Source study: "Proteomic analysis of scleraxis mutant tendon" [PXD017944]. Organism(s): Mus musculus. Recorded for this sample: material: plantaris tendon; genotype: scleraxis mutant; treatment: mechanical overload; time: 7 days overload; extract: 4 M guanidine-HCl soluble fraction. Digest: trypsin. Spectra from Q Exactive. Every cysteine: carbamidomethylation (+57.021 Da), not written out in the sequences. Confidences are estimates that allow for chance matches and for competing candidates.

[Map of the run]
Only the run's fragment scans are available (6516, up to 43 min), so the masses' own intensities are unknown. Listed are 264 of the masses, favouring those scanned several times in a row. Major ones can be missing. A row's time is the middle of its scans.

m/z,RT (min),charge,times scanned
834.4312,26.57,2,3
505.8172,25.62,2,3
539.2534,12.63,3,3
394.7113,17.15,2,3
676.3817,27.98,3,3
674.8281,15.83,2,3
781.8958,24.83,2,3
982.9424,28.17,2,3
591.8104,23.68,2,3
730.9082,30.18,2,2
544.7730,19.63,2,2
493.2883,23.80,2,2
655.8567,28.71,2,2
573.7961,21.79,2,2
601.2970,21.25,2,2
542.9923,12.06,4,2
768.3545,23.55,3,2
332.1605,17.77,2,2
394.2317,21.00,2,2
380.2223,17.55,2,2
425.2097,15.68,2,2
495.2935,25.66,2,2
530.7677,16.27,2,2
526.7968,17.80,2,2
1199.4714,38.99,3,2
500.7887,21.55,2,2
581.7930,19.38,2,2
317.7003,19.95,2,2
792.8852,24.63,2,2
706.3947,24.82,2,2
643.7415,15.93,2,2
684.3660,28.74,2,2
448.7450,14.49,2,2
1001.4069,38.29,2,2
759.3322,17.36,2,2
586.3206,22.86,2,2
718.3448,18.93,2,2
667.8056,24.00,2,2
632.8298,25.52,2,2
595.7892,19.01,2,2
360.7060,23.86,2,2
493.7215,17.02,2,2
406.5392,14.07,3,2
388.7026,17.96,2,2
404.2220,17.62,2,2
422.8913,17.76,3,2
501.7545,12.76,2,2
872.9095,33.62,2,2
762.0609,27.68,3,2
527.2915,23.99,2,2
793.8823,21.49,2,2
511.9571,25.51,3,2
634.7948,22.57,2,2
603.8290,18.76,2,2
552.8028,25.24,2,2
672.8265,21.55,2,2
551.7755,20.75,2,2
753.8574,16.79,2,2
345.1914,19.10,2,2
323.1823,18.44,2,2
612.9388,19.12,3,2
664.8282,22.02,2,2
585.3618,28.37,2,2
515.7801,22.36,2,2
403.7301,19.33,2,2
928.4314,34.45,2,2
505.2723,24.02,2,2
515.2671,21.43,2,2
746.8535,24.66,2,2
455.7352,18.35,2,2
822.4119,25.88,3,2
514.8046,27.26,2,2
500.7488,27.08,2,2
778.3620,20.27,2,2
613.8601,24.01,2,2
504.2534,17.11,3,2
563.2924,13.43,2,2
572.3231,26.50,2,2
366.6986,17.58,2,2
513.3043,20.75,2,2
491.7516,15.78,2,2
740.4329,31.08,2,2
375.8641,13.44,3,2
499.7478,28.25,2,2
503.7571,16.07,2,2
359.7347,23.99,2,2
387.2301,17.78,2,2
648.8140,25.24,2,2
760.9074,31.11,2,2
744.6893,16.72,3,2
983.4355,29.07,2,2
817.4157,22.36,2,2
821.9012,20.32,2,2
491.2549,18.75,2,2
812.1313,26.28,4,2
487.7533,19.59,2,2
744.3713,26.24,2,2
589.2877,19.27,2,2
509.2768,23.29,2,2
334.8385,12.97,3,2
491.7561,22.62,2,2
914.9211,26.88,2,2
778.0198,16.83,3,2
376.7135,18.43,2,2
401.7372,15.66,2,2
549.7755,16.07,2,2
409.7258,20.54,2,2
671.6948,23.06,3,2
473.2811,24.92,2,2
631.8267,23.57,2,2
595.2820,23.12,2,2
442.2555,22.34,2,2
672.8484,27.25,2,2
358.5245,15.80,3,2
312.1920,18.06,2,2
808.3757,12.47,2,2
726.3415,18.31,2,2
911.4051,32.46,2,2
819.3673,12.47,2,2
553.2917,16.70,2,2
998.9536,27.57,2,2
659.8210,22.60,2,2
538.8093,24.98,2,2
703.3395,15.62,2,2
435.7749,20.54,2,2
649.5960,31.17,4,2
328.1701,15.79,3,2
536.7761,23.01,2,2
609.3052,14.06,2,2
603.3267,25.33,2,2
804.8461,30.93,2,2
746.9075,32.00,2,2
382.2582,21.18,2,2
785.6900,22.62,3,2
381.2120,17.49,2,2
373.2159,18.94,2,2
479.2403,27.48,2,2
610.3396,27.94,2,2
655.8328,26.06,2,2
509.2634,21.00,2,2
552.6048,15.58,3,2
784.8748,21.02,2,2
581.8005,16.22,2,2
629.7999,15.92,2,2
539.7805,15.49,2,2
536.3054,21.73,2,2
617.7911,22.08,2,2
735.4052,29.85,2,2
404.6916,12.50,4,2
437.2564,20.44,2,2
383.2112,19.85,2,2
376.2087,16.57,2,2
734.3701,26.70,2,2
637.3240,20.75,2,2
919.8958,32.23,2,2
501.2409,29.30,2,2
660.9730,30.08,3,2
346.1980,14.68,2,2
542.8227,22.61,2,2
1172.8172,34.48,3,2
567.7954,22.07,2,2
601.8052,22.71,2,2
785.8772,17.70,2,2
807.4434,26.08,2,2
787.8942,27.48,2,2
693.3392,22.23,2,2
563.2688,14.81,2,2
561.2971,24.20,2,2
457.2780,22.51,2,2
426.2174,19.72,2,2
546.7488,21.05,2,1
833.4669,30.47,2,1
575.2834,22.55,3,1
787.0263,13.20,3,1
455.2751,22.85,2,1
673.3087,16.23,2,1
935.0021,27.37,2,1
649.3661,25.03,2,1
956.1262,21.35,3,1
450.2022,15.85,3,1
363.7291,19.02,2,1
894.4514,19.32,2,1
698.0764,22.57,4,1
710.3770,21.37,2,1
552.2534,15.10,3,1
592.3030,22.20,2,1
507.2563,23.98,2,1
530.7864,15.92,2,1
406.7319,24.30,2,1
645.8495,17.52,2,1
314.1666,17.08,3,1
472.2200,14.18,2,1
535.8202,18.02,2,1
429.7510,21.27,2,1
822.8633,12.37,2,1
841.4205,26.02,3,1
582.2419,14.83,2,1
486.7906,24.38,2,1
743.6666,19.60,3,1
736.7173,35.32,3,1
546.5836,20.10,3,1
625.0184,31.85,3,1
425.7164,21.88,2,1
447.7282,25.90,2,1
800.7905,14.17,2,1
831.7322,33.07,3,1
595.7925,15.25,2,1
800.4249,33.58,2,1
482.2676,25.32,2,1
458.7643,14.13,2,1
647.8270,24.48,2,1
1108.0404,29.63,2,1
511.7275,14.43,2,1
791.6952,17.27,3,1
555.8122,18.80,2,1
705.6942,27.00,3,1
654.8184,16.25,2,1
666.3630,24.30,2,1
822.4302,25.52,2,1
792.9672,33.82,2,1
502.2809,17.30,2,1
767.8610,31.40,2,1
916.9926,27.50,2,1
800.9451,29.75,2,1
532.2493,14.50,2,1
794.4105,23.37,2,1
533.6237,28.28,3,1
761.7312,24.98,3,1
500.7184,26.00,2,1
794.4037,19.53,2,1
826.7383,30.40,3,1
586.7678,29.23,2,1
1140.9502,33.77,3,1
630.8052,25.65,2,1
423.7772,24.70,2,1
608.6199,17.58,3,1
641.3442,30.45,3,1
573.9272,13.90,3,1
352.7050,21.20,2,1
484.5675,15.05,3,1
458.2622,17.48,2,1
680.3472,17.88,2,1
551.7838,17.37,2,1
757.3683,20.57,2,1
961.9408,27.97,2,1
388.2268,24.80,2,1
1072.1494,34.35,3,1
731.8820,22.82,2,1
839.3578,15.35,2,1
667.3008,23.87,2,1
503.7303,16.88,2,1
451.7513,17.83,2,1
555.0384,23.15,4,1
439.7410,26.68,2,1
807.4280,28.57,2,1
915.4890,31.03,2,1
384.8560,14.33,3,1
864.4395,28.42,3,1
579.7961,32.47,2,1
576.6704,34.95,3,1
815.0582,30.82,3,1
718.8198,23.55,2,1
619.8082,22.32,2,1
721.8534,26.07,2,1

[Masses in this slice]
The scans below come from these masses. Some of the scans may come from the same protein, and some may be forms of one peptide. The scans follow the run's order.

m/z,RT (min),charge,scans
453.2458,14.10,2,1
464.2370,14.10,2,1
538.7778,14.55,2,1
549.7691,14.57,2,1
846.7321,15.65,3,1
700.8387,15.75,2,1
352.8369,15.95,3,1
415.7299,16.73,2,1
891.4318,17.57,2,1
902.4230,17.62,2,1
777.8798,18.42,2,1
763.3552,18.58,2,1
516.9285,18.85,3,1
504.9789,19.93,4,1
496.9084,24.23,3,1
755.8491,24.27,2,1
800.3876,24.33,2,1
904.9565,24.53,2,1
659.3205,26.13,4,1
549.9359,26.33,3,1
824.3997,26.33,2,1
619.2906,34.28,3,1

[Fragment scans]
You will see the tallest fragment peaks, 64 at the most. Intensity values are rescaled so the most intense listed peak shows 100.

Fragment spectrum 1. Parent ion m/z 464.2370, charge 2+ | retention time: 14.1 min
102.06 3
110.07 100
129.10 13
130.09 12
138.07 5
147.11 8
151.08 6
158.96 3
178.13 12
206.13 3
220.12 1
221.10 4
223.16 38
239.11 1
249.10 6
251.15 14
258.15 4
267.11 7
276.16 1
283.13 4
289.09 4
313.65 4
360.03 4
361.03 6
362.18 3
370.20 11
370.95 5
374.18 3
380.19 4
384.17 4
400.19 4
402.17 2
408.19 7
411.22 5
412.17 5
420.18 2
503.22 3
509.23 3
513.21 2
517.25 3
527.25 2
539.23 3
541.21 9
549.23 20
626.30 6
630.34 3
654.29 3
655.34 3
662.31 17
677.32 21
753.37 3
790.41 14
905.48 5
What each peak is: y1 +K (147.11), y3 +LE(na) (411.22), y5 +HE (677.32), y6 +I (790.41), b2 +HI (251.15), b4 +HE (517.25), b5 +L (630.34), y1-H2O (129.10), y1-NH3 (130.09), b3-H2O (370.20), a2 (223.16), int HE-CO (239.11), int HE-H2O (249.10), int HE (267.11), int IHE-H2O (362.18), int IHE (380.19), immonium E (102.06), immonium H (110.07)
Leading candidate: HIHELEK, carrying a sodium ion in place of a proton (+21.982 Da) at an undetermined site
Confidence: highly likely, 90%
From: Myosin-4 (Myh4, Q5SX39) (or a close relative)

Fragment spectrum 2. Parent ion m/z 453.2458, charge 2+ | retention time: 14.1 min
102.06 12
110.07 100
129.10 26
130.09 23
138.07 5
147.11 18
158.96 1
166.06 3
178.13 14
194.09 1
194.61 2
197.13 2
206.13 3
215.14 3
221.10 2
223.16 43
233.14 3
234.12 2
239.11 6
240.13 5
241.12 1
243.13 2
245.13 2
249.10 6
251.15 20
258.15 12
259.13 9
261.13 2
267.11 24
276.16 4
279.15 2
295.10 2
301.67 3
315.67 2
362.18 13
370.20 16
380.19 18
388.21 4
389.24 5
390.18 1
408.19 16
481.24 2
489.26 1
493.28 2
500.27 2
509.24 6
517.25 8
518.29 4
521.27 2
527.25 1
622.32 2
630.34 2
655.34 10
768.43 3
Compared with scan 1, this peptide measures about 21.98 Da lighter. The peaks in common include that scan's b2, b4, b5 and y1. Shifted by that mass: scan 1's y3 to 389.24, y5 to 655.34, y6 to 768.43.
What each peak is: y1 +K (147.11), y2 +E (276.16), y3 +L (389.24), y4 +E (518.29), y5 +H (655.34), y6 +I (768.43), b2 +HI (251.15), b3 +H (388.21), b4 +E (517.25), b4^2+ (259.13), b5 +L (630.34), b5^2+ (315.67), b6^2+ +E (380.19), y1-H2O (129.10), y1-NH3 (130.09), y2-H2O (258.15), y4-H2O (500.27), b2-H2O (233.14), b3-H2O (370.20), a2 (223.16), a4 (489.26), int EL-CO (215.14), int HE-CO (239.11), int EL (243.13), int HE-H2O (249.10), int HE (267.11), int IHEL (493.28), int HELE (509.24), immonium E (102.06), immonium H (110.07)
Leading candidate: HIHELEK
Confidence: almost certain, 99%
From: Myosin-4 (Myh4, Q5SX39) (or a close relative)

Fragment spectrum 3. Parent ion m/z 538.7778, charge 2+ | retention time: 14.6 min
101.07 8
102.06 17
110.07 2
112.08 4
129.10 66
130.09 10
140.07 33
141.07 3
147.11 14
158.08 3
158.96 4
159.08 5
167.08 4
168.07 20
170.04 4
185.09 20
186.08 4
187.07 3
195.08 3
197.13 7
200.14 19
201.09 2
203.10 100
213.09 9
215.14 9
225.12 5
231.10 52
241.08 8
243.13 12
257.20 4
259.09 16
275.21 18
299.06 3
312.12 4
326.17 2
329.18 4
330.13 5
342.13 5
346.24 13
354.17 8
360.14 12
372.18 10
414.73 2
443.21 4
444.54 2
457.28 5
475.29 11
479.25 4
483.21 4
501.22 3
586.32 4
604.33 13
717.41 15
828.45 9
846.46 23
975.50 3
What each peak is: y1 +K (147.11), y2 +K (275.21), y3 +A (346.24), y4 +E (475.29), y5 +E (604.33), y6 +L (717.41), y7 +E (846.46), y8 +E (975.50), b2 +TE (231.10), b3 +E (360.14), y1-H2O (129.10), y1-NH3 (130.09), y2-H2O (257.20), y4-H2O (457.28), y5-H2O (586.32), y7-H2O (828.45), y7-H2O^2+ (414.73), y8-H2O^2+ (479.25), b2-H2O (213.09), b3-H2O (342.13), a2 (203.10), int AK (200.14), int EA (201.09), int EL-CO (215.14), int EL-H2O (225.12), int EE-H2O (241.08), int EL (243.13), int EE (259.09), int EEA-H2O (312.12), int EAK (329.18), int EEA (330.13), int EEL-H2O (354.17), int EEL (372.18), int LEEA (443.21), int EELE (501.22), immonium E (102.06)
Leading candidate: TEELEEAKK
Confidence: almost certain, 99%
From: Myosin-4 (Myh4, Q5SX39) (or a close relative)

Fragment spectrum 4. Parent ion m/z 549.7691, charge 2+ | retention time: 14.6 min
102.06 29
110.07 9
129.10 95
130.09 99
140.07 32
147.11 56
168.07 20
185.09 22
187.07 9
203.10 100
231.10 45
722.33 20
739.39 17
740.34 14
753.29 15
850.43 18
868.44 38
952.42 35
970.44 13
Compared with scan 3, this peptide measures about 21.98 Da heavier. Shared peaks include scan 3's b2 and y1. Shifted by that mass: scan 3's y6 to 739.39, y7 to 868.44.
What each peak is: y1 +K (147.11), y6 (739.39), y7 +E (868.44), b2 +TE (231.10), b6 (753.29), b8 +AK (952.42), y1-H2O (129.10), y1-NH3 (130.09), y7-H2O (850.43), a2 (203.10), immonium E (102.06)
Leading candidate: TEELEEAKK plus a sodium ion in place of a proton (+21.982 Da), site not determined
Confidence: highly likely, 90%
From: Myosin-4 (Myh4, Q5SX39) (or a close relative)

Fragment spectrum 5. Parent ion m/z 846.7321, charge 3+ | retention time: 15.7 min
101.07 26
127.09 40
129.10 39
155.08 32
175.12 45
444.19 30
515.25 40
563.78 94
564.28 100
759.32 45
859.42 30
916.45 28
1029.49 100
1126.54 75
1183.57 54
What each peak is: y1 +R (175.12), y8 (859.42), y9 +G (916.45), y10 +P(ox) (1029.49), y10^2+ (515.25), y11 +P (1126.54), y11^2+ (563.78), y12 +G (1183.57), b8 (759.32), int PG-CO (127.09), int PG (155.08), immonium Q (101.07), y11^2+ isotope (564.28)
Leading candidate: GESGNKGEPGSVGAQGPP(ox)GPSGEEGKR
Confidence: about even, 40%
From: Collagen alpha-2(I) chain (Col1a2, Q01149), if the peptide is right

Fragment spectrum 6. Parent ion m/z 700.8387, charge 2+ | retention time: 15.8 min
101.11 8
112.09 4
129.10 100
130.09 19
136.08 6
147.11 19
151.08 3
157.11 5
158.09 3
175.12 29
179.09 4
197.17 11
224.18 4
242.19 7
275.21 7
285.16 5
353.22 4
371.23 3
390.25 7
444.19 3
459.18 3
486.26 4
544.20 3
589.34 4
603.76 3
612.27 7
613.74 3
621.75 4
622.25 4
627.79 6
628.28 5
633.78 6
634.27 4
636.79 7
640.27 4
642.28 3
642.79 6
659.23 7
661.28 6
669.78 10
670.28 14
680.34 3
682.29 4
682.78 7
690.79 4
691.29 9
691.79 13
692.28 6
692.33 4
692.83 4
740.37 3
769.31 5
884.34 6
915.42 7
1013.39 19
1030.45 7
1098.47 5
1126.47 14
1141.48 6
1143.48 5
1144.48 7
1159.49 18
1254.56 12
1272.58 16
What each peak is: y1 +K (147.11), y2 +K (275.21), y7 (915.42), y8 +D (1030.45), y9 +E (1159.49), y10 +L (1272.58), y10^2+ (636.79), b2 +KL (242.19), b3 +E (371.23), b4 +D (486.26), b7 +E(na)CS (884.34), b8 +E (1013.39), b9 +L (1126.47), b10 +K (1254.56), b10^2+ (627.79), y1-H2O (129.10), y1-NH3 (130.09), y9-H2O (1141.48), y10-NH3^2+ (628.28), b2-H2O (224.18), b3-H2O (353.22), a1 (101.11), a9 (1098.47), parent-NH3^2+ (692.33), parent-NH3^2+ isotope (692.83)
Leading candidate: KLEDECSELKK with a sodium ion in place of a proton (+21.982 Da) (unlocalised)
Confidence: highly likely, 90%
From: Myosin-4 (Myh4, Q5SX39) (or a close relative)

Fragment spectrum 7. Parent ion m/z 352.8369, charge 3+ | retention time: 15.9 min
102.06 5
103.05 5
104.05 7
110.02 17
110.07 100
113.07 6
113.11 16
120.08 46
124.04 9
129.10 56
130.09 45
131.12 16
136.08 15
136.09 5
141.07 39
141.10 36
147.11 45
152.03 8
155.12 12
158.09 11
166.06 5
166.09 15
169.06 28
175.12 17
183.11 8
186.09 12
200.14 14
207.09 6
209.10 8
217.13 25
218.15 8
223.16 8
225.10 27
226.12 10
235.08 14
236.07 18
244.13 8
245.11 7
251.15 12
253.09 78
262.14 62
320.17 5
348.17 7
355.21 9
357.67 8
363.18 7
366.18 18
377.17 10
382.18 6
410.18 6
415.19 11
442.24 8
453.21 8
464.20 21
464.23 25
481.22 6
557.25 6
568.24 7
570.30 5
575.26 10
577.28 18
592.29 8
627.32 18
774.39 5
What each peak is: y1 +K (147.11), y2 +D (262.14), y3 +D (377.17), y4 +S (464.20), y5 +L (577.28), y6^2+ +H (357.67), y7^2+ +D (415.19), y1-H2O (129.10), y1-NH3 (130.09), y2-H2O (244.13), y2-NH3 (245.11), a2 (200.14), int IDH (366.18), int DHLS (453.21), immonium H (110.07)
Leading candidate: NIDHLSDDK
Confidence: almost certain, 99%
From: Troponin T, fast skeletal muscle (Tnnt3, Q9QZ47)

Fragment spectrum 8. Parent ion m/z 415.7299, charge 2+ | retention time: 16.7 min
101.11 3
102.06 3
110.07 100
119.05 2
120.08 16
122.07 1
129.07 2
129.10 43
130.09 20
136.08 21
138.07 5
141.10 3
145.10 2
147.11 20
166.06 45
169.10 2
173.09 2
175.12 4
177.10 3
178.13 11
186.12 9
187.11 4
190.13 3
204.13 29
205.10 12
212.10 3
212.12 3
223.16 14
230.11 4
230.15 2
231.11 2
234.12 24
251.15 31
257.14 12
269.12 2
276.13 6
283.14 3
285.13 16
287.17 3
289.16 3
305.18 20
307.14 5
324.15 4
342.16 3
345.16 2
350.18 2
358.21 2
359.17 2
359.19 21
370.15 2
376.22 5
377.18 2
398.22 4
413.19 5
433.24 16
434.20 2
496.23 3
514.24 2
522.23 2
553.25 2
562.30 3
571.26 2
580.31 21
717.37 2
What each peak is: y1 +K (147.11), y2 +G (204.13), y3 +T (305.18), y4 +A (376.22), y5 +G (433.24), y6 +F (580.31), y7 +H (717.37), y7^2+ (359.19), b2 +IH (251.15), b3 +F (398.22), y1-H2O (129.10), y1-NH3 (130.09), y2-H2O (186.12), y2-NH3 (187.11), y3-H2O (287.17), y4-H2O (358.21), y6-H2O (562.30), y7-H2O^2+ (350.18), a2 (223.16), int GA (129.07), int AT-CO (145.10), int AT (173.09), int FG-CO (177.10), int FG (205.10), int GAT-H2O (212.10), int GAT (230.11), int HF-CO (257.14), int FGA (276.13), int HF (285.13), int HFG (342.16), int FGAT (377.18), int HFGA (413.19), immonium K (101.11), immonium H (110.07), immonium F (120.08)
Leading candidate: IHFGATGK
Confidence: almost certain, 99%
From: Myosin-4 (Myh4, Q5SX39) (or a close relative)

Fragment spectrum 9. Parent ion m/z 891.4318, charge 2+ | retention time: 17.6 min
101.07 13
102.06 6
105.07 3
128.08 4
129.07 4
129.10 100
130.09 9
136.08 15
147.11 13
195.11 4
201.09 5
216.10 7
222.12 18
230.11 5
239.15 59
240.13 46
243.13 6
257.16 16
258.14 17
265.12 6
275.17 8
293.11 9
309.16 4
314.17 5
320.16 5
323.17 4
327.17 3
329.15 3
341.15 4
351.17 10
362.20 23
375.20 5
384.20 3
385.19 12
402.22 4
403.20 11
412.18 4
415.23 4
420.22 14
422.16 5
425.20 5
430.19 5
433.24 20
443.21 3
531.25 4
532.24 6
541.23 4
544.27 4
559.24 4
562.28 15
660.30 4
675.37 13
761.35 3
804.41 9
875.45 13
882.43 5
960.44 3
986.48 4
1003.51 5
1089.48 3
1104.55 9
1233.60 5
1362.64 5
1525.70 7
What each peak is: y1 +K (147.11), y2 +Q (275.17), y3 +S (362.20), y4 +A (433.24), y5 +E (562.28), y6 +L (675.37), y7 +E (804.41), y8 +A (875.45), y9 +Q (1003.51), y10 +T (1104.55), y11 +E (1233.60), y12 +E (1362.64), y13 +Y (1525.70), b2 +QK (257.16), b3 +Y (420.22), y1-H2O (129.10), y1-NH3 (130.09), y2-NH3 (258.14), y4-H2O (415.23), y5-H2O (544.27), y9-NH3 (986.48), b2-H2O (239.15), b2-NH3 (240.13), b3-H2O (402.22), b3-NH3 (403.20), b4-H2O (531.25), b4-NH3 (532.24), b5-H2O (660.30), b6-H2O (761.35), b8-H2O (960.44), b9-H2O (1089.48), a1 (101.07), parent-H2O^2+ (882.43), int AE (201.09), int SQ (216.10), int TQ (230.11), int EL (243.13), int YE-CO (265.12), int YE (293.11), int AEL (314.17), int QAE (329.15), int YEE (422.16), int ETQA (430.19), int AELE (443.21), immonium E (102.06), immonium Y (136.08)
Leading candidate: QKYEETQAELEASQK
Confidence: almost certain, 99%
From: Myosin-4 (Myh4, Q5SX39)

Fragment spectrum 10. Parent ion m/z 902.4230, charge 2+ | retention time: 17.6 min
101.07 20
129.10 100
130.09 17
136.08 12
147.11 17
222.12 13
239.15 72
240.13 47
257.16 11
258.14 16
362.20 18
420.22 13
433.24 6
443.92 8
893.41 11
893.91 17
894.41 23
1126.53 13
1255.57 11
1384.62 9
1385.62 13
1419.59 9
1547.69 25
Against scan 9, this peptide measures about 21.98 Da heavier. Recurring here: scan 9's b2, b3, y1, y3 and y4. Shifted by that mass: that scan's y10 to 1126.53, y11 to 1255.57, y12 to 1384.62, y13 to 1547.69.
What each peak is: y1 +K (147.11), y3 +SQ (362.20), y4 +A (433.24), y10 (1126.53), y11 +E (1255.57), y12 +E (1384.62), y13 +Y (1547.69), b2 +QK (257.16), b3 +Y (420.22), y1-H2O (129.10), y1-NH3 (130.09), y2-NH3 (258.14), b2-H2O (239.15), b2-NH3 (240.13), a1 (101.07), parent-H2O^2+ (893.41), parent-NH3^2+ (893.91), immonium Y (136.08), parent-NH3^2+ isotope (894.41), y12 isotope (1385.62)
Leading candidate: QKYEETQAELEASQK, carrying a sodium ion in place of a proton (+21.982 Da) at an undetermined site
Confidence: highly likely, 90%
From: Myosin-4 (Myh4, Q5SX39)

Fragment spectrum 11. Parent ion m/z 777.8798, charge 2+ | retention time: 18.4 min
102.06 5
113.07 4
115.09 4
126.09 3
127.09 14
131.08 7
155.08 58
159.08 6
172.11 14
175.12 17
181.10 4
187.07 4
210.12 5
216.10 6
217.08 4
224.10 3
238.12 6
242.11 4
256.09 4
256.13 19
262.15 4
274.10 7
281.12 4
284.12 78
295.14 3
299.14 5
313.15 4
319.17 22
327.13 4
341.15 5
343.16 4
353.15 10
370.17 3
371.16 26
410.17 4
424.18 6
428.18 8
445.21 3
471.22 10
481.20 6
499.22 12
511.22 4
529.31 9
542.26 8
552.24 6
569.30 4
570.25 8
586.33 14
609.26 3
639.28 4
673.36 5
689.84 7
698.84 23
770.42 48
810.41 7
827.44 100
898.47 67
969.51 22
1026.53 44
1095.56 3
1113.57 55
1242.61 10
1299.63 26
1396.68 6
What each peak is: y1 +R (175.12), y2 +S (262.15), y3 +G (319.17), y5 +PI (529.31), y6 +G (586.33), y7 +S (673.36), y8 +P (770.42), y9 +G (827.44), y10 +A (898.47), y11 +A (969.51), y12 +G (1026.53), y13 +S (1113.57), y14 +E (1242.61), y15 +G (1299.63), y16 +P (1396.68), y16^2+ (698.84), b2 +GT (159.08), b3 +P (256.13), b4 +G (313.15), y6-NH3 (569.30), y9-NH3 (810.41), y13-H2O (1095.56), y16-H2O^2+ (689.84), b3-H2O (238.12), b4-H2O (295.14), b5-H2O (424.18), b6-H2O (511.22), b8-H2O (639.28), a2 (131.08), int PG-CO (127.09), int PG (155.08), int GE (187.07), int SGA (216.10), int ES (217.08), int GPS-H2O (224.10), int GPS (242.11), int GES-H2O (256.09), int GES (274.10), int PGE (284.12), int GPSG (299.14), int PGES (371.16), int PGESG (428.18), int PGESGA (499.22), immonium E (102.06)
Leading candidate: GTPGESGAAGPSGPIGSR
Confidence: almost certain, 99%
From: Collagen alpha-2(I) chain (Col1a2, Q01149)

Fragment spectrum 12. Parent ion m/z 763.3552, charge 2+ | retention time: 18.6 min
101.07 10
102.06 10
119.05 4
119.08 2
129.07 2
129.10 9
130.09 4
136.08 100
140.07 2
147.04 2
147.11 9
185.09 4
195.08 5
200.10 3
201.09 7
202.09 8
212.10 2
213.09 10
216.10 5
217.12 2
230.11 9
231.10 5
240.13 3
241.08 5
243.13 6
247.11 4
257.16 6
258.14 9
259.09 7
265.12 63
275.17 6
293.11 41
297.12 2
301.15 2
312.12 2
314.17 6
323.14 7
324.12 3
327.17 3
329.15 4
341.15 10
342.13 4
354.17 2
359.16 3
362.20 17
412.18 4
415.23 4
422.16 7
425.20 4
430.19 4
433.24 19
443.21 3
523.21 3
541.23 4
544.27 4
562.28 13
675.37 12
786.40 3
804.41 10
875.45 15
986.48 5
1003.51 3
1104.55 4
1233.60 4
Against scan 9, the neutral mass is about 256.15 Da lighter. Shared peaks include that scan's y4, y5, y6, y7, y8, y9, y10 and y11.
What each peak is: y1 +K (147.11), y2 +Q (275.17), y3 +S (362.20), y4 +A (433.24), y5 +E (562.28), y6 +L (675.37), y7 +E (804.41), y8 +A (875.45), y9 +Q (1003.51), y10 +T (1104.55), y11 +E (1233.60), b2 +YE (293.11), b3 +E (422.16), y1-H2O (129.10), y1-NH3 (130.09), y2-H2O (257.16), y2-NH3 (258.14), y4-H2O (415.23), y5-H2O (544.27), y7-H2O (786.40), y9-NH3 (986.48), a2 (265.12), int QA (200.10), int AE (201.09), int TQ-H2O (212.10), int ET-H2O (213.09), int SQ (216.10), int TQ (230.11), int ET (231.10), int EE-H2O (241.08), int EL (243.13), int EE (259.09), int TQA (301.15), int AEL (314.17), int QAE (329.15), int ETQ-H2O (341.15), int ETQ (359.16), int ETQA (430.19), int AELE (443.21), immonium Q (101.07), immonium E (102.06), immonium Y (136.08)
Leading candidate: YEETQAELEASQK
Confidence: almost certain, 99%
From: Myosin-4 (Myh4, Q5SX39)

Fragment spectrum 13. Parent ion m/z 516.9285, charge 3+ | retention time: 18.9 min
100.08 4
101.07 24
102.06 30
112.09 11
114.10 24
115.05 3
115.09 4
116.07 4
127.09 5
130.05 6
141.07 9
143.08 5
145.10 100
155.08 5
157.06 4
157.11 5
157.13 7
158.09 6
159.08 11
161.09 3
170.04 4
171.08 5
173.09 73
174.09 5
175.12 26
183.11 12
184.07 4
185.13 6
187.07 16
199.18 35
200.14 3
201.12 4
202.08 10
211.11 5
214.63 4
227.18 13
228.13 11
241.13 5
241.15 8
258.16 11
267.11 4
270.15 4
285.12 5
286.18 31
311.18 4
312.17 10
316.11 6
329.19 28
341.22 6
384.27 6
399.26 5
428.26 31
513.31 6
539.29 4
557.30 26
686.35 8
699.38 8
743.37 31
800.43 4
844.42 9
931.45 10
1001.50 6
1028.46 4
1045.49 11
What each peak is: -
Leading candidate: not identified

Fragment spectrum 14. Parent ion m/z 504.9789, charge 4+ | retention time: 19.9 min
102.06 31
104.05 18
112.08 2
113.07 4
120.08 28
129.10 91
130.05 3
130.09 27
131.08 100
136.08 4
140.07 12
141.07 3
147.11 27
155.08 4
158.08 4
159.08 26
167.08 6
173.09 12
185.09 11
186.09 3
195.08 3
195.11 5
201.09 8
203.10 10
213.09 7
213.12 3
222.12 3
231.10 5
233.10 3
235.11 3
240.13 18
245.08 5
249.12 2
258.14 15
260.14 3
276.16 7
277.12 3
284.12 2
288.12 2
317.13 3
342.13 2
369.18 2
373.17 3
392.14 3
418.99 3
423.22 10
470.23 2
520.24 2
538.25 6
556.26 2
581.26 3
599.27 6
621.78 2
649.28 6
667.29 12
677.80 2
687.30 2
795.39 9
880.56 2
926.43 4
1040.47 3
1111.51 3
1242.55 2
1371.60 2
What each peak is: y1 +K (147.11), y2 +E (276.16), y3 +F (423.22), y4 +D (538.25), y5 +E (667.29), y6 +K (795.39), y7 +M (926.43), y8 +N (1040.47), y9 +A (1111.51), y9^2+ (556.26), y10 +M (1242.55), y10^2+ (621.78), y11 +E (1371.60), b2 +SA (159.08), b3 +E (288.12), y1-H2O (129.10), y1-NH3 (130.09), y2-H2O (258.14), y4-H2O (520.24), y5-H2O (649.28), b2-H2O (141.07), a2 (131.08), int AE-CO (173.09), int AN (186.09), int AE (201.09), int ET-CO (203.10), int ET-H2O (213.09), int ET (231.10), int ED (245.08), int FE-CO (249.12), int MK (260.14), int FE (277.12), int MAN (317.13), int KED (373.17), int EDF (392.14), immonium E (102.06), immonium M (104.05), immonium F (120.08)
Leading candidate: SAETEKEMANMKEDFEK
Confidence: almost certain, 99%
From: Myosin-4 (Myh4, Q5SX39)

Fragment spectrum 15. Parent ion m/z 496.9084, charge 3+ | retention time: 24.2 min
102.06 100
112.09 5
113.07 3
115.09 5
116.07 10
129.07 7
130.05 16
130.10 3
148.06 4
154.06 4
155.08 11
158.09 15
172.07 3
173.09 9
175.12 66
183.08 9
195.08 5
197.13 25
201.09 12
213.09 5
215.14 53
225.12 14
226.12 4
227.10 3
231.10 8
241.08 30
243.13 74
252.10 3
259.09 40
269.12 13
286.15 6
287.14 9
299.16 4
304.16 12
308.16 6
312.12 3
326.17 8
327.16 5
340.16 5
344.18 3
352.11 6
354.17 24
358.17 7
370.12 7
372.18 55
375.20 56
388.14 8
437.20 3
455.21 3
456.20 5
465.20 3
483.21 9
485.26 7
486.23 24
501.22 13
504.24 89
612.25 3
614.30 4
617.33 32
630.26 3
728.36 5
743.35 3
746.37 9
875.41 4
What each peak is: y1 +R (175.12), y2 +E (304.16), y3 +A (375.20), y4 +E (504.24), y5 +I (617.33), y6 +E (746.37), y7 +E (875.41), b2 +IE (243.13), b3 +E (372.18), b4 +L (485.26), b5 +E (614.30), b6 +E (743.35), y1-NH3 (158.09), y2-H2O (286.15), y2-NH3 (287.14), y3-NH3 (358.17), y4-H2O (486.23), y6-H2O (728.36), b2-H2O (225.12), b3-H2O (354.17), a2 (215.14), a3 (344.18), int EA-CO (173.09), int EA-H2O (183.08), int EA (201.09), int EE-CO (231.10), int EE-H2O (241.08), int EE (259.09), int EEE-H2O (370.12), int EEE (388.14), int EELE (501.22), immonium E (102.06), immonium R-NH3 (112.09)
Leading candidate: IEELEEEIEAER
Confidence: about even, 50%
Next best: IEELEEELEAER - about even, 50%
From: Myosin-4 (Myh4, Q5SX39) (or a close relative)

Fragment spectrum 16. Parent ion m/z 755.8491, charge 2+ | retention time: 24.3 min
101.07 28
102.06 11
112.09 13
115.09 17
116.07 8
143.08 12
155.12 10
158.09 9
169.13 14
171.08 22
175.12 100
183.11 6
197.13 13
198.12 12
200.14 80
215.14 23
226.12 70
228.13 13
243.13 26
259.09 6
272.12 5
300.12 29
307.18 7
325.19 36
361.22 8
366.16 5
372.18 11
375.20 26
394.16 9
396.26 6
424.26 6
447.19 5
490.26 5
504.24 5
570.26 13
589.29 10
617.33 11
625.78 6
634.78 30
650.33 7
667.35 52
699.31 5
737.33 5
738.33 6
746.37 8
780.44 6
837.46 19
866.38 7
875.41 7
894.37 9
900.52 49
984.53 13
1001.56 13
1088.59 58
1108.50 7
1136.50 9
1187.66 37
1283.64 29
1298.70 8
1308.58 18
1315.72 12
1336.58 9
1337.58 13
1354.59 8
What each peak is: y1 +R (175.12), y3 +AE (375.20), y4 +E (504.24), y5 +I (617.33), y6 +E (746.37), y7 +E (875.41), y10^2+ +E(na)LE (634.78), y11^2+ +E (699.31), b2 +IE (243.13), b3 +E(na) (394.16), b7 (894.37), b9 +IE (1136.50), b11 +AE (1336.58), y1-NH3 (158.09), y10-H2O^2+ (625.78), a2 (215.14), a3 (366.16), a7 (866.38), a9 (1108.50), a11 (1308.58), int LEE (372.18), immonium E (102.06), immonium R-NH3 (112.09), b11 isotope (1337.58)
Leading candidate: IEELEEEIEAER, carrying a sodium ion in place of a proton (+21.982 Da) at an undetermined site
Confidence: about even, 45%
Next best: IEELEEELEAER with a sodium ion in place of a proton (+21.982 Da); the site is not settled - about even, 45%
From: Myosin-4 (Myh4, Q5SX39) (or a close relative)

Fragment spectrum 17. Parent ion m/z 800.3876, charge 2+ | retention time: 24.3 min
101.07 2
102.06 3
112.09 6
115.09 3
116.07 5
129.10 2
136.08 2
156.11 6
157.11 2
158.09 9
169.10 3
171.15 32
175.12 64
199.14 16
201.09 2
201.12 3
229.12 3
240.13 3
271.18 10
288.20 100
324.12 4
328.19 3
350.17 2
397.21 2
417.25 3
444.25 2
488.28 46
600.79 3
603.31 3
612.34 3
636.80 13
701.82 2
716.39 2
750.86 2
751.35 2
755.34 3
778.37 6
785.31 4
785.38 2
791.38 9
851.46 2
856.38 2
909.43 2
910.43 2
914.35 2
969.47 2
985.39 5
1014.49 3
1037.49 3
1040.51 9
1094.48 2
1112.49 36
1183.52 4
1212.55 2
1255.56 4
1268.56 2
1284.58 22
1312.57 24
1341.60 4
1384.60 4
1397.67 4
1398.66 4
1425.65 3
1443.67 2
What each peak is: y1 +R (175.12), y2 +I (288.20), y3 +E (417.25), y4 +A (488.28), y5 +D (603.31), y6 +L (716.39), y13^2+ (750.86), b2 +VV (199.14), b3 +E(na) (350.17), b10 (1112.49), b11 +A (1183.52), b12 +E (1312.57), b13 +I (1425.65), y1-H2O (157.11), y1-NH3 (158.09), y2-NH3 (271.18), y12-NH3 (1384.60), b10-H2O (1094.48), a2 (171.15), a12 (1284.58), a13 (1397.67), parent-H2O^2+ (791.38), int AE (201.09), int LD-CO (201.12), int LD (229.12), immonium Q (101.07), immonium E (102.06), immonium R-NH3 (112.09), a13 isotope (1398.66)
Leading candidate: VVESMQSTLDAEIR with a sodium ion in place of a proton (+21.982 Da) (unlocalised)
Confidence: highly likely, 90%
From: Myosin-4 (Myh4, Q5SX39) (or a close relative)

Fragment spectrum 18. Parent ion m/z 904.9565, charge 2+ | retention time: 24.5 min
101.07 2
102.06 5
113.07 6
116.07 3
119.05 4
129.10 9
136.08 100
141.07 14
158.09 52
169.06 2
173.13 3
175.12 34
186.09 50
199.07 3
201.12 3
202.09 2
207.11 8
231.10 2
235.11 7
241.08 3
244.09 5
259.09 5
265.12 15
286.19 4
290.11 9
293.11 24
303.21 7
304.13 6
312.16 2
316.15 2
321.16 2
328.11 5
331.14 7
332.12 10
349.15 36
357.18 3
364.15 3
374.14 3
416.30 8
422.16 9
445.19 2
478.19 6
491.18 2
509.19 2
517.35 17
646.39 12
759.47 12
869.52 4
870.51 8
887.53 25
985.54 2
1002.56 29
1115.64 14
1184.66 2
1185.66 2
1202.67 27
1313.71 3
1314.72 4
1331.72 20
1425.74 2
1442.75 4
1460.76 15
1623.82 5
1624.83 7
What each peak is: y1 +R (175.12), y2 +K (303.21), y3 +L (416.30), y4 +T (517.35), y5 +E (646.39), y6 +L (759.47), y7 +Q (887.53), y8 +D (1002.56), y9 +L (1115.64), y10 +S (1202.67), y11 +E (1331.72), y12 +E (1460.76), y13 +Y (1623.82), b2 +NA (186.09), b3 +Y (349.15), b4 +E (478.19), y2-NH3 (286.19), y7-H2O (869.52), y7-NH3 (870.51), y8-NH3 (985.54), y10-H2O (1184.66), y10-NH3 (1185.66), y11-H2O (1313.71), y12-H2O (1442.75), b2-NH3 (169.06), b3-H2O (331.14), b3-NH3 (332.12), a2 (158.09), a3 (321.16), int SL-CO (173.13), int SL (201.12), int AY-CO (207.11), int ET (231.10), int AY (235.11), int EE-H2O (241.08), int DQ (244.09), int EE (259.09), int YE-CO (265.12), int YE (293.11), int SLD (316.15), int LDQ (357.18), int AYE (364.15), int YEE (422.16), int ESLD (445.19), int YEES (509.19), immonium Q (101.07), immonium E (102.06), immonium Y (136.08), y11-H2O isotope (1314.72), y13 isotope (1624.83)
Leading candidate: NAYEESLDQLETLKR
Confidence: almost certain, 99%
From: Myosin-4 (Myh4, Q5SX39) (or a close relative)

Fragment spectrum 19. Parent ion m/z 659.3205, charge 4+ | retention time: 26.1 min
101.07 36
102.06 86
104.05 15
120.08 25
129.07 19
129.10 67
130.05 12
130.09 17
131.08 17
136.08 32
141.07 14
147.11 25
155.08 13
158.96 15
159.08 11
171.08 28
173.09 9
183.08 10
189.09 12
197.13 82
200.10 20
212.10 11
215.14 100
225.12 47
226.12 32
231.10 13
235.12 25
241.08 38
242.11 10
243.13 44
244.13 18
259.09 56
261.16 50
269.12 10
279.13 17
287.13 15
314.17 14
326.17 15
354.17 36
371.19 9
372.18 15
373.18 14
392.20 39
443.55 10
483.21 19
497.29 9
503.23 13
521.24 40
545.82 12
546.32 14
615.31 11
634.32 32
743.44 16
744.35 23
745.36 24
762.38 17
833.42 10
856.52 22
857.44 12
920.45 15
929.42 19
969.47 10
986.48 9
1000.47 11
What each peak is: y1 +K (147.11), y2 +N (261.16), y2^2+ (131.08), y3 +M (392.20), y4 +E (521.24), y5 +I (634.32), y6 +Q (762.38), y7 +A (833.42), y8 +S (920.45), b2 +EL (243.13), b3 +E (372.18), b8 (986.48), y1-H2O (129.10), y1-NH3 (130.09), y2-NH3 (244.13), y4-H2O (503.23), y6-NH3 (745.36), y6-NH3^2+ (373.18), b2-H2O (225.12), b3-H2O (354.17), b4-H2O (483.21), a1 (102.06), a2 (215.14), int AG (129.07), int SA-H2O (141.07), int AT-H2O (155.08), int SA (159.08), int TS-H2O (171.08), int AT (173.09), int TS (189.09), int AQ (200.10), int EE-CO (231.10), int EE-H2O (241.08), int EE (259.09), int SAQ-H2O (269.12), int SAQ (287.13), int QIE (371.19), immonium Q (101.07), immonium M (104.05)
Leading candidate: ELEEISERLEEAGGATSAQIEMNK
Confidence: highly likely, 90%
From: Myosin-4 (Myh4, Q5SX39) (or a close relative)

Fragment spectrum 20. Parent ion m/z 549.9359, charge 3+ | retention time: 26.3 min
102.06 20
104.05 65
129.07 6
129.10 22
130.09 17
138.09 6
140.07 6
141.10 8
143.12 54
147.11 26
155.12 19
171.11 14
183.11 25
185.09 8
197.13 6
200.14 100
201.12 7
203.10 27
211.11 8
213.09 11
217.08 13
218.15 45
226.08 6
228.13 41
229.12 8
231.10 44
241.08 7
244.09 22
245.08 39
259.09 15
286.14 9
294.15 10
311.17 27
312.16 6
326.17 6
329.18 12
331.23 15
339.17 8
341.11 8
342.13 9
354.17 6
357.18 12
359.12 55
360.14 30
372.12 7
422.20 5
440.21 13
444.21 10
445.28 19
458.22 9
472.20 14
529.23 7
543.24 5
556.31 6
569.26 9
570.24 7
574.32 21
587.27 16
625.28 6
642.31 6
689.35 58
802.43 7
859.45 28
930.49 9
What each peak is: y1 +K (147.11), y2 +A (218.15), y3 +I (331.23), y4 +N (445.28), y5 +E (574.32), y6 +D (689.35), y7 +L (802.43), y8 +G (859.45), y9 +A (930.49), b2 +NL (228.13), b3 +T (329.18), b4 +E (458.22), b5 +E (587.27), y1-H2O (129.10), y1-NH3 (130.09), y2-NH3 (201.12), y5-H2O (556.31), b2-NH3 (211.11), b3-H2O (311.17), b3-NH3 (312.16), b4-H2O (440.21), b5-H2O (569.26), b5-NH3 (570.24), a2 (200.14), int AG (129.07), int GL-CO (143.12), int GL (171.11), int TE-CO (203.10), int TE-H2O (213.09), int DE-CO (217.08), int EN-H2O (226.08), int LD (229.12), int TE (231.10), int EE-H2O (241.08), int EN (244.09), int DE (245.08), int EE (259.09), int GLD (286.14), int ENI-H2O (339.17), int DEN-H2O (341.11), int TEE-H2O (342.13), int ENI (357.18), int DEN (359.12), int TEE (360.14), int LDEN (472.20), immonium E (102.06), immonium M (104.05)
Leading candidate: NLTEEMAGLDENIAK
Confidence: almost certain, 99%
From: Myosin-4 (Myh4, Q5SX39) (or a close relative)

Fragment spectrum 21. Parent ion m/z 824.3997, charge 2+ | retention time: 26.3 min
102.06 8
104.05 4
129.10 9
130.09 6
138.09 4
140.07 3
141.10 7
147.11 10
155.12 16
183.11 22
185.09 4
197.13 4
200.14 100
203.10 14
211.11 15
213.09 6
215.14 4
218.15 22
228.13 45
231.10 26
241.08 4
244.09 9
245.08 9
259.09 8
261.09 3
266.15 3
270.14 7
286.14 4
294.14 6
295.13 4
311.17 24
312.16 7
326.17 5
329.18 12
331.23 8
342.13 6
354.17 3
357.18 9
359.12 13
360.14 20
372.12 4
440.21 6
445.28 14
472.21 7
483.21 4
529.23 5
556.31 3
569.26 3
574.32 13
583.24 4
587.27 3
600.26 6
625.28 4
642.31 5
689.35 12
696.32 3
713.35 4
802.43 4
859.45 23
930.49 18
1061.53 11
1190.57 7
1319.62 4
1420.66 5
The same neutral mass as scan 20, at another charge and at about the same time. The peaks in common include scan 20's y2, y3, y4, y5, y6, y7, y8 and y9.
What each peak is: y1 +K (147.11), y2 +A (218.15), y3 +I (331.23), y4 +N (445.28), y5 +E (574.32), y6 +D (689.35), y7 +L (802.43), y8 +G (859.45), y9 +A (930.49), y10 +M (1061.53), y11 +E (1190.57), y12 +E (1319.62), y13 +T (1420.66), b2 +NL (228.13), b3 +T (329.18), b5 +EE (587.27), y1-H2O (129.10), y1-NH3 (130.09), y5-H2O (556.31), b2-NH3 (211.11), b3-H2O (311.17), b3-NH3 (312.16), b4-H2O (440.21), b5-H2O (569.26), a2 (200.14), int LT-H2O (197.13), int TE-CO (203.10), int TE-H2O (213.09), int LT (215.14), int TE (231.10), int EE-H2O (241.08), int EN (244.09), int DE (245.08), int EE (259.09), int EM (261.09), int GLD (286.14), int TEE-H2O (342.13), int ENI (357.18), int DEN (359.12), int TEE (360.14), int LDEN (472.21), immonium E (102.06), immonium M (104.05)
Leading candidate: NLTEEMAGLDENIAK
Confidence: almost certain, 99%
From: Myosin-4 (Myh4, Q5SX39) (or a close relative)

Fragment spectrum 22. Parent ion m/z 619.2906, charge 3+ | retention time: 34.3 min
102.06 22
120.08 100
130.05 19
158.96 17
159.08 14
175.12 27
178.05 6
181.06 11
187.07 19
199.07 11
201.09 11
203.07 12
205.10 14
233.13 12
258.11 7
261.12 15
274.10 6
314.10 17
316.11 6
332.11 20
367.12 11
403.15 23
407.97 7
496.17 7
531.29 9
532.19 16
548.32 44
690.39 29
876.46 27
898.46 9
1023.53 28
What each peak is: y1 +R (175.12), y4 +PYL (548.32), y6 +AA (690.39), y8 +GE (876.46), y9 +F (1023.53), b1 +(ac)-S (130.05), b3 +SD (332.11), b4 +A (403.15), b5 +E (532.19), y4-NH3 (531.29), b2-H2O (199.07), b3-H2O (314.10), a1 (102.06), int DA-CO (159.08), int DA (187.07), int AE (201.09), int SD (203.07), int FG (205.10), int PY-CO (233.13), int GEA (258.11), int PY (261.12), int SDA (274.10), int DAE (316.11), immonium F (120.08)
Leading candidate: (ac)-SSDAEMAVFGEAAPYLR
Confidence: almost certain, 99%
From: Myosin-4 (Myh4, Q5SX39) (or a close relative)

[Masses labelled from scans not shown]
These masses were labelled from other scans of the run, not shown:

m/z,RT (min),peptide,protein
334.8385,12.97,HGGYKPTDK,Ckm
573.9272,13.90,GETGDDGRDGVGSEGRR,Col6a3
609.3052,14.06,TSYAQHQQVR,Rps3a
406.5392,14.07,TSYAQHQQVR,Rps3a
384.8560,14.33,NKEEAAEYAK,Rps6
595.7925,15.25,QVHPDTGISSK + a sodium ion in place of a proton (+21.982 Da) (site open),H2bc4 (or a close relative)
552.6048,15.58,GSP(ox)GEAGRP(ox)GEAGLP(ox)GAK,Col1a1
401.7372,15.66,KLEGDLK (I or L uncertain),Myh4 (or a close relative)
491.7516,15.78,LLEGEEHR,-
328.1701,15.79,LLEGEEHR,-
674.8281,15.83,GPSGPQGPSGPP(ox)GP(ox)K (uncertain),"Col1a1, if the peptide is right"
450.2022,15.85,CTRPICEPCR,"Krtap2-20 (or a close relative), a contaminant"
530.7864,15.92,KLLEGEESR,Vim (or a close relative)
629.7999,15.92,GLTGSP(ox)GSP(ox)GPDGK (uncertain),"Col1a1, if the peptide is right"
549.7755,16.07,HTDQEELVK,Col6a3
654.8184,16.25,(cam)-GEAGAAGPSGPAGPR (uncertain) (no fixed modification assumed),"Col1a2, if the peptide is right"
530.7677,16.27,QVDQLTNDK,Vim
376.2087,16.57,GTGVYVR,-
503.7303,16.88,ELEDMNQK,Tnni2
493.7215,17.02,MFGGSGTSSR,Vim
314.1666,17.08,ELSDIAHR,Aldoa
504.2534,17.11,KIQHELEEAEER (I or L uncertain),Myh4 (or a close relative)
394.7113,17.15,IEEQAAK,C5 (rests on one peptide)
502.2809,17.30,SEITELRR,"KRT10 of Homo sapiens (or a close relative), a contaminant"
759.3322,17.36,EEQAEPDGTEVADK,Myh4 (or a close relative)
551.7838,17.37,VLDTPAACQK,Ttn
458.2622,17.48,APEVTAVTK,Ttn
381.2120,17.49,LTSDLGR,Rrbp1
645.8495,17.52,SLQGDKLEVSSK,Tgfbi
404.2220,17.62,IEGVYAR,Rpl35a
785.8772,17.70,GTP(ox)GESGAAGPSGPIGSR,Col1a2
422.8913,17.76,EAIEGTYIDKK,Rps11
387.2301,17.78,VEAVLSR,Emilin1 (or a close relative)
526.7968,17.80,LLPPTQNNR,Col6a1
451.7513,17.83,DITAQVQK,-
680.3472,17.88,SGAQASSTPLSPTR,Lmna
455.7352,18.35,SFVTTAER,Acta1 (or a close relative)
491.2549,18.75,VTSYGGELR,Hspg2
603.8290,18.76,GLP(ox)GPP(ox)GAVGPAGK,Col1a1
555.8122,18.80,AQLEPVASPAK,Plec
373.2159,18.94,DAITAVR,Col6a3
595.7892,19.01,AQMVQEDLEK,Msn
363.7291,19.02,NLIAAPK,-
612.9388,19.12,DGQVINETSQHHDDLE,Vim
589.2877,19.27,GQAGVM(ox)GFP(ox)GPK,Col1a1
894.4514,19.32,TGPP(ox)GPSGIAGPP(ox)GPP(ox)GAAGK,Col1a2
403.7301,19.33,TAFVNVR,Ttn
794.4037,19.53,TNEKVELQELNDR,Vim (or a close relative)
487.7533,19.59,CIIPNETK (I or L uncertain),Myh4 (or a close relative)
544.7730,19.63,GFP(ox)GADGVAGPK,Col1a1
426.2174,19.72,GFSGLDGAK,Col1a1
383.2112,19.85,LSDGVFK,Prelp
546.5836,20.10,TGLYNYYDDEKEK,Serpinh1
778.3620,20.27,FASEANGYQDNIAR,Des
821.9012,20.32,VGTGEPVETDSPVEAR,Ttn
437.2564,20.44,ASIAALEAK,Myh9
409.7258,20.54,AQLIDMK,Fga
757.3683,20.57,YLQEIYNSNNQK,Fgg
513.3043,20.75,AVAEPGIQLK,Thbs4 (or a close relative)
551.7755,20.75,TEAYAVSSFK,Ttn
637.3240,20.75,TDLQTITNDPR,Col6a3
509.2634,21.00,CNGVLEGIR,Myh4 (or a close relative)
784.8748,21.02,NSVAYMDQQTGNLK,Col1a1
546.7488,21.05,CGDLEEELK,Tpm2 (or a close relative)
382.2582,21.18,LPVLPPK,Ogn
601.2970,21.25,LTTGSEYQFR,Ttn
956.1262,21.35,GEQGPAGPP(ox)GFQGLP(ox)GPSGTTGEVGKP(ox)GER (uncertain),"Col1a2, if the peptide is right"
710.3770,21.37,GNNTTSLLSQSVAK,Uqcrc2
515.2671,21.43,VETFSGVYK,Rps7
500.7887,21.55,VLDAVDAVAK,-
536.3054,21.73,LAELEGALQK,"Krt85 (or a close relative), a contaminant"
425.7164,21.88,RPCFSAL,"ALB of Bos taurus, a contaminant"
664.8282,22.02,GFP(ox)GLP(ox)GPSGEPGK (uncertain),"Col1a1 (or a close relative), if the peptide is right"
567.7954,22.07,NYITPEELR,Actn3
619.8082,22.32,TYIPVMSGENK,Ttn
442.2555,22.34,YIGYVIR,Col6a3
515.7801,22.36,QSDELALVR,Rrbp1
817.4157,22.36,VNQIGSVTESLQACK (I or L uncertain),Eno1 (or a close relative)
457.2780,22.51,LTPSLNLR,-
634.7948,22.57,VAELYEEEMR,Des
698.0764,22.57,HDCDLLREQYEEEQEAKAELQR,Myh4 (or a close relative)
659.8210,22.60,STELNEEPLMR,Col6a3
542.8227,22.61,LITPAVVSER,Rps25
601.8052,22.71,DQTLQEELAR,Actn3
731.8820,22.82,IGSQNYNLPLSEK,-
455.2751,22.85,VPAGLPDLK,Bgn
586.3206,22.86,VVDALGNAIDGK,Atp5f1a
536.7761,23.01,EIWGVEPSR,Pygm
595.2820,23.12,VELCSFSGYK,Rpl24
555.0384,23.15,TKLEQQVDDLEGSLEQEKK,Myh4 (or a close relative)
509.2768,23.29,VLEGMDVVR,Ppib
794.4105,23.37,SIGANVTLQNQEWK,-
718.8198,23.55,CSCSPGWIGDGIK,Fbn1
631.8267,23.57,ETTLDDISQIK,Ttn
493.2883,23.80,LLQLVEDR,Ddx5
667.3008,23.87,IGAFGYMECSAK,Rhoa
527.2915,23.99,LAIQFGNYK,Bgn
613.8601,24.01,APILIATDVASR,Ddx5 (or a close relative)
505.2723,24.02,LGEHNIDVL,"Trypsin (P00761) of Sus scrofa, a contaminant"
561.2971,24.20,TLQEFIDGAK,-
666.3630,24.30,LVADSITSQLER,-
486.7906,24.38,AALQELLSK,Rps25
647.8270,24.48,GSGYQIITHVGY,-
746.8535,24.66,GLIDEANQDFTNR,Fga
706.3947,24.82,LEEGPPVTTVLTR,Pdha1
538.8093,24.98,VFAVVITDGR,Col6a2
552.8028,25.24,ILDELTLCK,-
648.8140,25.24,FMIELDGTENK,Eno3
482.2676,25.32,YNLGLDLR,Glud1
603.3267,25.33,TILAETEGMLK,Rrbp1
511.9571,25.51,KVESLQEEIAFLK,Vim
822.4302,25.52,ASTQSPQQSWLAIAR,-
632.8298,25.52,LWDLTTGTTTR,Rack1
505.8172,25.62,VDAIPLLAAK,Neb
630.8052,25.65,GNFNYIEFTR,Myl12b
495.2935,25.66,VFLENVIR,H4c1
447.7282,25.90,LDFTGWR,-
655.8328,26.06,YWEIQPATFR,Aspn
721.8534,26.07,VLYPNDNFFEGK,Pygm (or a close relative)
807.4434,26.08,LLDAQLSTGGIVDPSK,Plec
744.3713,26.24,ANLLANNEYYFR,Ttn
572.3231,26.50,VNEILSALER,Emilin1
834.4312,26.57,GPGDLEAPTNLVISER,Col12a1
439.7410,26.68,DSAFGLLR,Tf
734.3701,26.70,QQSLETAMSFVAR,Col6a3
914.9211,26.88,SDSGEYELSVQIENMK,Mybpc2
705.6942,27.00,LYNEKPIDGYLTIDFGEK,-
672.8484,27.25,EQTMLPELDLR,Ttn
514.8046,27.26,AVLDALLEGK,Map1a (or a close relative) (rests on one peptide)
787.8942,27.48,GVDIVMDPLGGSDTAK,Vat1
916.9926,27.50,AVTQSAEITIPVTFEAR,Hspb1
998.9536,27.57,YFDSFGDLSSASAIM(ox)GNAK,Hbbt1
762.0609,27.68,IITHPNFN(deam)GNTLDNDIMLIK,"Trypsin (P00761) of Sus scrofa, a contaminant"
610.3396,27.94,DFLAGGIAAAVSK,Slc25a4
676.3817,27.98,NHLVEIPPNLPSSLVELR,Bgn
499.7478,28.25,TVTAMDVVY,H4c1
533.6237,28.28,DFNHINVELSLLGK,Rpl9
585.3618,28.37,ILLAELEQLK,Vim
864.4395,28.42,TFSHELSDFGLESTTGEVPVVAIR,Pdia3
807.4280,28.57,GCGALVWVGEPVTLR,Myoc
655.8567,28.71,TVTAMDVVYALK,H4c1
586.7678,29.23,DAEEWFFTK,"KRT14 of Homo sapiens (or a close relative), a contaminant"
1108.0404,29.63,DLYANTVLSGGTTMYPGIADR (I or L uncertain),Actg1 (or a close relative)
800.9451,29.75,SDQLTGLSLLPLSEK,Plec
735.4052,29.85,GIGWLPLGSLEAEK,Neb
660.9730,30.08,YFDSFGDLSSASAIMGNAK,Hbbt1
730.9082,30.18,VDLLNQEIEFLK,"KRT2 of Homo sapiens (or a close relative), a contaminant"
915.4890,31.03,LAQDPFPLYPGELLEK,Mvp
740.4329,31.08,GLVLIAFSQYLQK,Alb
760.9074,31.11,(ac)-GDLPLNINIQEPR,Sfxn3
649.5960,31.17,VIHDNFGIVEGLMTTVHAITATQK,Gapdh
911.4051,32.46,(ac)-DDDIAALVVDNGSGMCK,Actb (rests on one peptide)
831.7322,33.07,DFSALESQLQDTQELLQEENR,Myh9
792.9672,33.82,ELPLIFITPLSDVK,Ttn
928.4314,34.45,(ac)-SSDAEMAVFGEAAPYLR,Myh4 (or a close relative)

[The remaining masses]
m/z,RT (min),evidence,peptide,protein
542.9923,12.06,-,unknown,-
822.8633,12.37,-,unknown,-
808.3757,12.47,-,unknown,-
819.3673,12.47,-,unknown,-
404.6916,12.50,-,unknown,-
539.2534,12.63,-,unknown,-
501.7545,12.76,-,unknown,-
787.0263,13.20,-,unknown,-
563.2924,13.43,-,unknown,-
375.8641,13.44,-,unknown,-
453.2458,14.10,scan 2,HIHELEK,Myh4 (or a close relative)
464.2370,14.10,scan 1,HIHELEK with a sodium ion in place of a proton (+21.982 Da) (unlocalised),Myh4 (or a close relative)
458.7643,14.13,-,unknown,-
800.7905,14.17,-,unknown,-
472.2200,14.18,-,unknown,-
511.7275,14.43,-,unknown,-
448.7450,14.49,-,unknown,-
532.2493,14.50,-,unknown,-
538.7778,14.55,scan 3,TEELEEAKK,Myh4 (or a close relative)
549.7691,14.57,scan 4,TEELEEAKK + a sodium ion in place of a proton (+21.982 Da) (site open),Myh4 (or a close relative)
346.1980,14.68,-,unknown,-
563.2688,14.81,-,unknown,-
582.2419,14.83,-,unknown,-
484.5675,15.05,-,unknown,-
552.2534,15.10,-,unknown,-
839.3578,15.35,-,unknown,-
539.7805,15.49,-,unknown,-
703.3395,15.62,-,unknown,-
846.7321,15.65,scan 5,GESGNKGEPGSVGAQGPP(ox)GPSGEEGKR (only a guess),"Col1a2, if the peptide is right"
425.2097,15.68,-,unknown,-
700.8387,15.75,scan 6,"KLEDECSELKK and a sodium ion in place of a proton (+21.982 Da), position not fixed by the fragments",Myh4 (or a close relative)
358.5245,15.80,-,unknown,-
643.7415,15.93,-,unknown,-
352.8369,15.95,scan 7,NIDHLSDDK,Tnnt3
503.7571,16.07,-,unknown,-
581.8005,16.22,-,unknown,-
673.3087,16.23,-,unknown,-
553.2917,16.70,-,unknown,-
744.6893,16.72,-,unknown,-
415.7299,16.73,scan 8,IHFGATGK,Myh4 (or a close relative)
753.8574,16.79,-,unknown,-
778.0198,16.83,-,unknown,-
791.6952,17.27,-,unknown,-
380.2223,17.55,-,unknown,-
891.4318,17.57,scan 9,QKYEETQAELEASQK,Myh4
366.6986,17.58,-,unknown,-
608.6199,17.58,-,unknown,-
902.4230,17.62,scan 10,"QKYEETQAELEASQK and a sodium ion in place of a proton (+21.982 Da), position not fixed by the fragments",Myh4
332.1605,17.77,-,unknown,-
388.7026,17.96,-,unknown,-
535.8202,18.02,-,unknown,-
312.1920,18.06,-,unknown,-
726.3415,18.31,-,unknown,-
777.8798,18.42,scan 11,GTPGESGAAGPSGPIGSR,Col1a2
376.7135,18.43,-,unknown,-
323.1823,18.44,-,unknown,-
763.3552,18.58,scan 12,YEETQAELEASQK,Myh4
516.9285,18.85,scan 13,unknown,-
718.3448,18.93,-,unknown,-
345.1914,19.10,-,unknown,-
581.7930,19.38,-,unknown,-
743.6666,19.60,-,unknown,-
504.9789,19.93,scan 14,SAETEKEMANMKEDFEK,Myh4
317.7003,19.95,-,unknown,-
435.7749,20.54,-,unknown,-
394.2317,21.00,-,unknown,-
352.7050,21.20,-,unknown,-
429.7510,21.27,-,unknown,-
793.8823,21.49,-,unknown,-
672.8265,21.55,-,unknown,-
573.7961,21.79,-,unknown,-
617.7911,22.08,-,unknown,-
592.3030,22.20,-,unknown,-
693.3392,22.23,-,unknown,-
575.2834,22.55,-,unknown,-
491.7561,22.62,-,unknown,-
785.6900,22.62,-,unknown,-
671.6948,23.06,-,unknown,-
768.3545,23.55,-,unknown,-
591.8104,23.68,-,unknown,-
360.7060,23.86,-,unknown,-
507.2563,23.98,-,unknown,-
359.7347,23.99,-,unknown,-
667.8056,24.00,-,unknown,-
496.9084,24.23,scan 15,IEELEEEIEAER (I or L uncertain),Myh4 (or a close relative)
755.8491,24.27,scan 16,"IEELEEEIEAER and a sodium ion in place of a proton (+21.982 Da), position not fixed by the fragments (I or L uncertain)",Myh4 (or a close relative)
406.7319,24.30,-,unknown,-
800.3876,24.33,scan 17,"VVESMQSTLDAEIR and a sodium ion in place of a proton (+21.982 Da), position not fixed by the fragments",Myh4 (or a close relative)
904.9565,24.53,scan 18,NAYEESLDQLETLKR,Myh4 (or a close relative)
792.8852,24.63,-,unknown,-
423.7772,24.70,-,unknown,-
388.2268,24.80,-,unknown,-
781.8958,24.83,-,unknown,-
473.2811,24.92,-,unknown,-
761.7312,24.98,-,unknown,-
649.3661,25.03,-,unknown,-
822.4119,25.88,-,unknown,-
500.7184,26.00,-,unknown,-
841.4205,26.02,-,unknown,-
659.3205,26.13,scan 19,ELEEISERLEEAGGATSAQIEMNK,Myh4 (or a close relative)
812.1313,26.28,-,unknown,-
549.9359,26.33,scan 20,NLTEEMAGLDENIAK,Myh4 (or a close relative)
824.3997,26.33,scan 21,NLTEEMAGLDENIAK,Myh4 (or a close relative)
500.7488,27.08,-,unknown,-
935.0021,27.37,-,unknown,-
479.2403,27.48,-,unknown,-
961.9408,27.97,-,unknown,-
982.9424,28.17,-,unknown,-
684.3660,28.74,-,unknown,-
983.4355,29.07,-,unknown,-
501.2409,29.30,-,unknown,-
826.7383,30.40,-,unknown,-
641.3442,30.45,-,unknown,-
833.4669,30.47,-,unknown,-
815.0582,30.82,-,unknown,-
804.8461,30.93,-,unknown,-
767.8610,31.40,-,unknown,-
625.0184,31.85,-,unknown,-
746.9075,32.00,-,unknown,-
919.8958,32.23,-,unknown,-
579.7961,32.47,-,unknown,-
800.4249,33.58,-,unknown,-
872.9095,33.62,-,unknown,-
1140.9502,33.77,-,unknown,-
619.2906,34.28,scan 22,(ac)-SSDAEMAVFGEAAPYLR,Myh4 (or a close relative)
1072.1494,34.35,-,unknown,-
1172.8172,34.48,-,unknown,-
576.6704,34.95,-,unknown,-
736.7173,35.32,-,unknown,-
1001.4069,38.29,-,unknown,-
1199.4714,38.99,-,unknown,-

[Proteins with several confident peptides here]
- Scans 1, 2, 3, 4, 6, 8, 9, 10, 12, 14, 15, 16, 17, 18, 19, 20, 21 and 22: 13 peptides of Myosin-4 (Myh4, Q5SX39). These scans cover residues 2-18, 253-260, 846-862, 946-956, 981-995, 1119-1130, 1146-1169, 1387-1395, 1462-1476, 1490-1504, 1526-1532 and 1597-1610 of its 1939 residues. 10 of the peptides could also come from a close relative.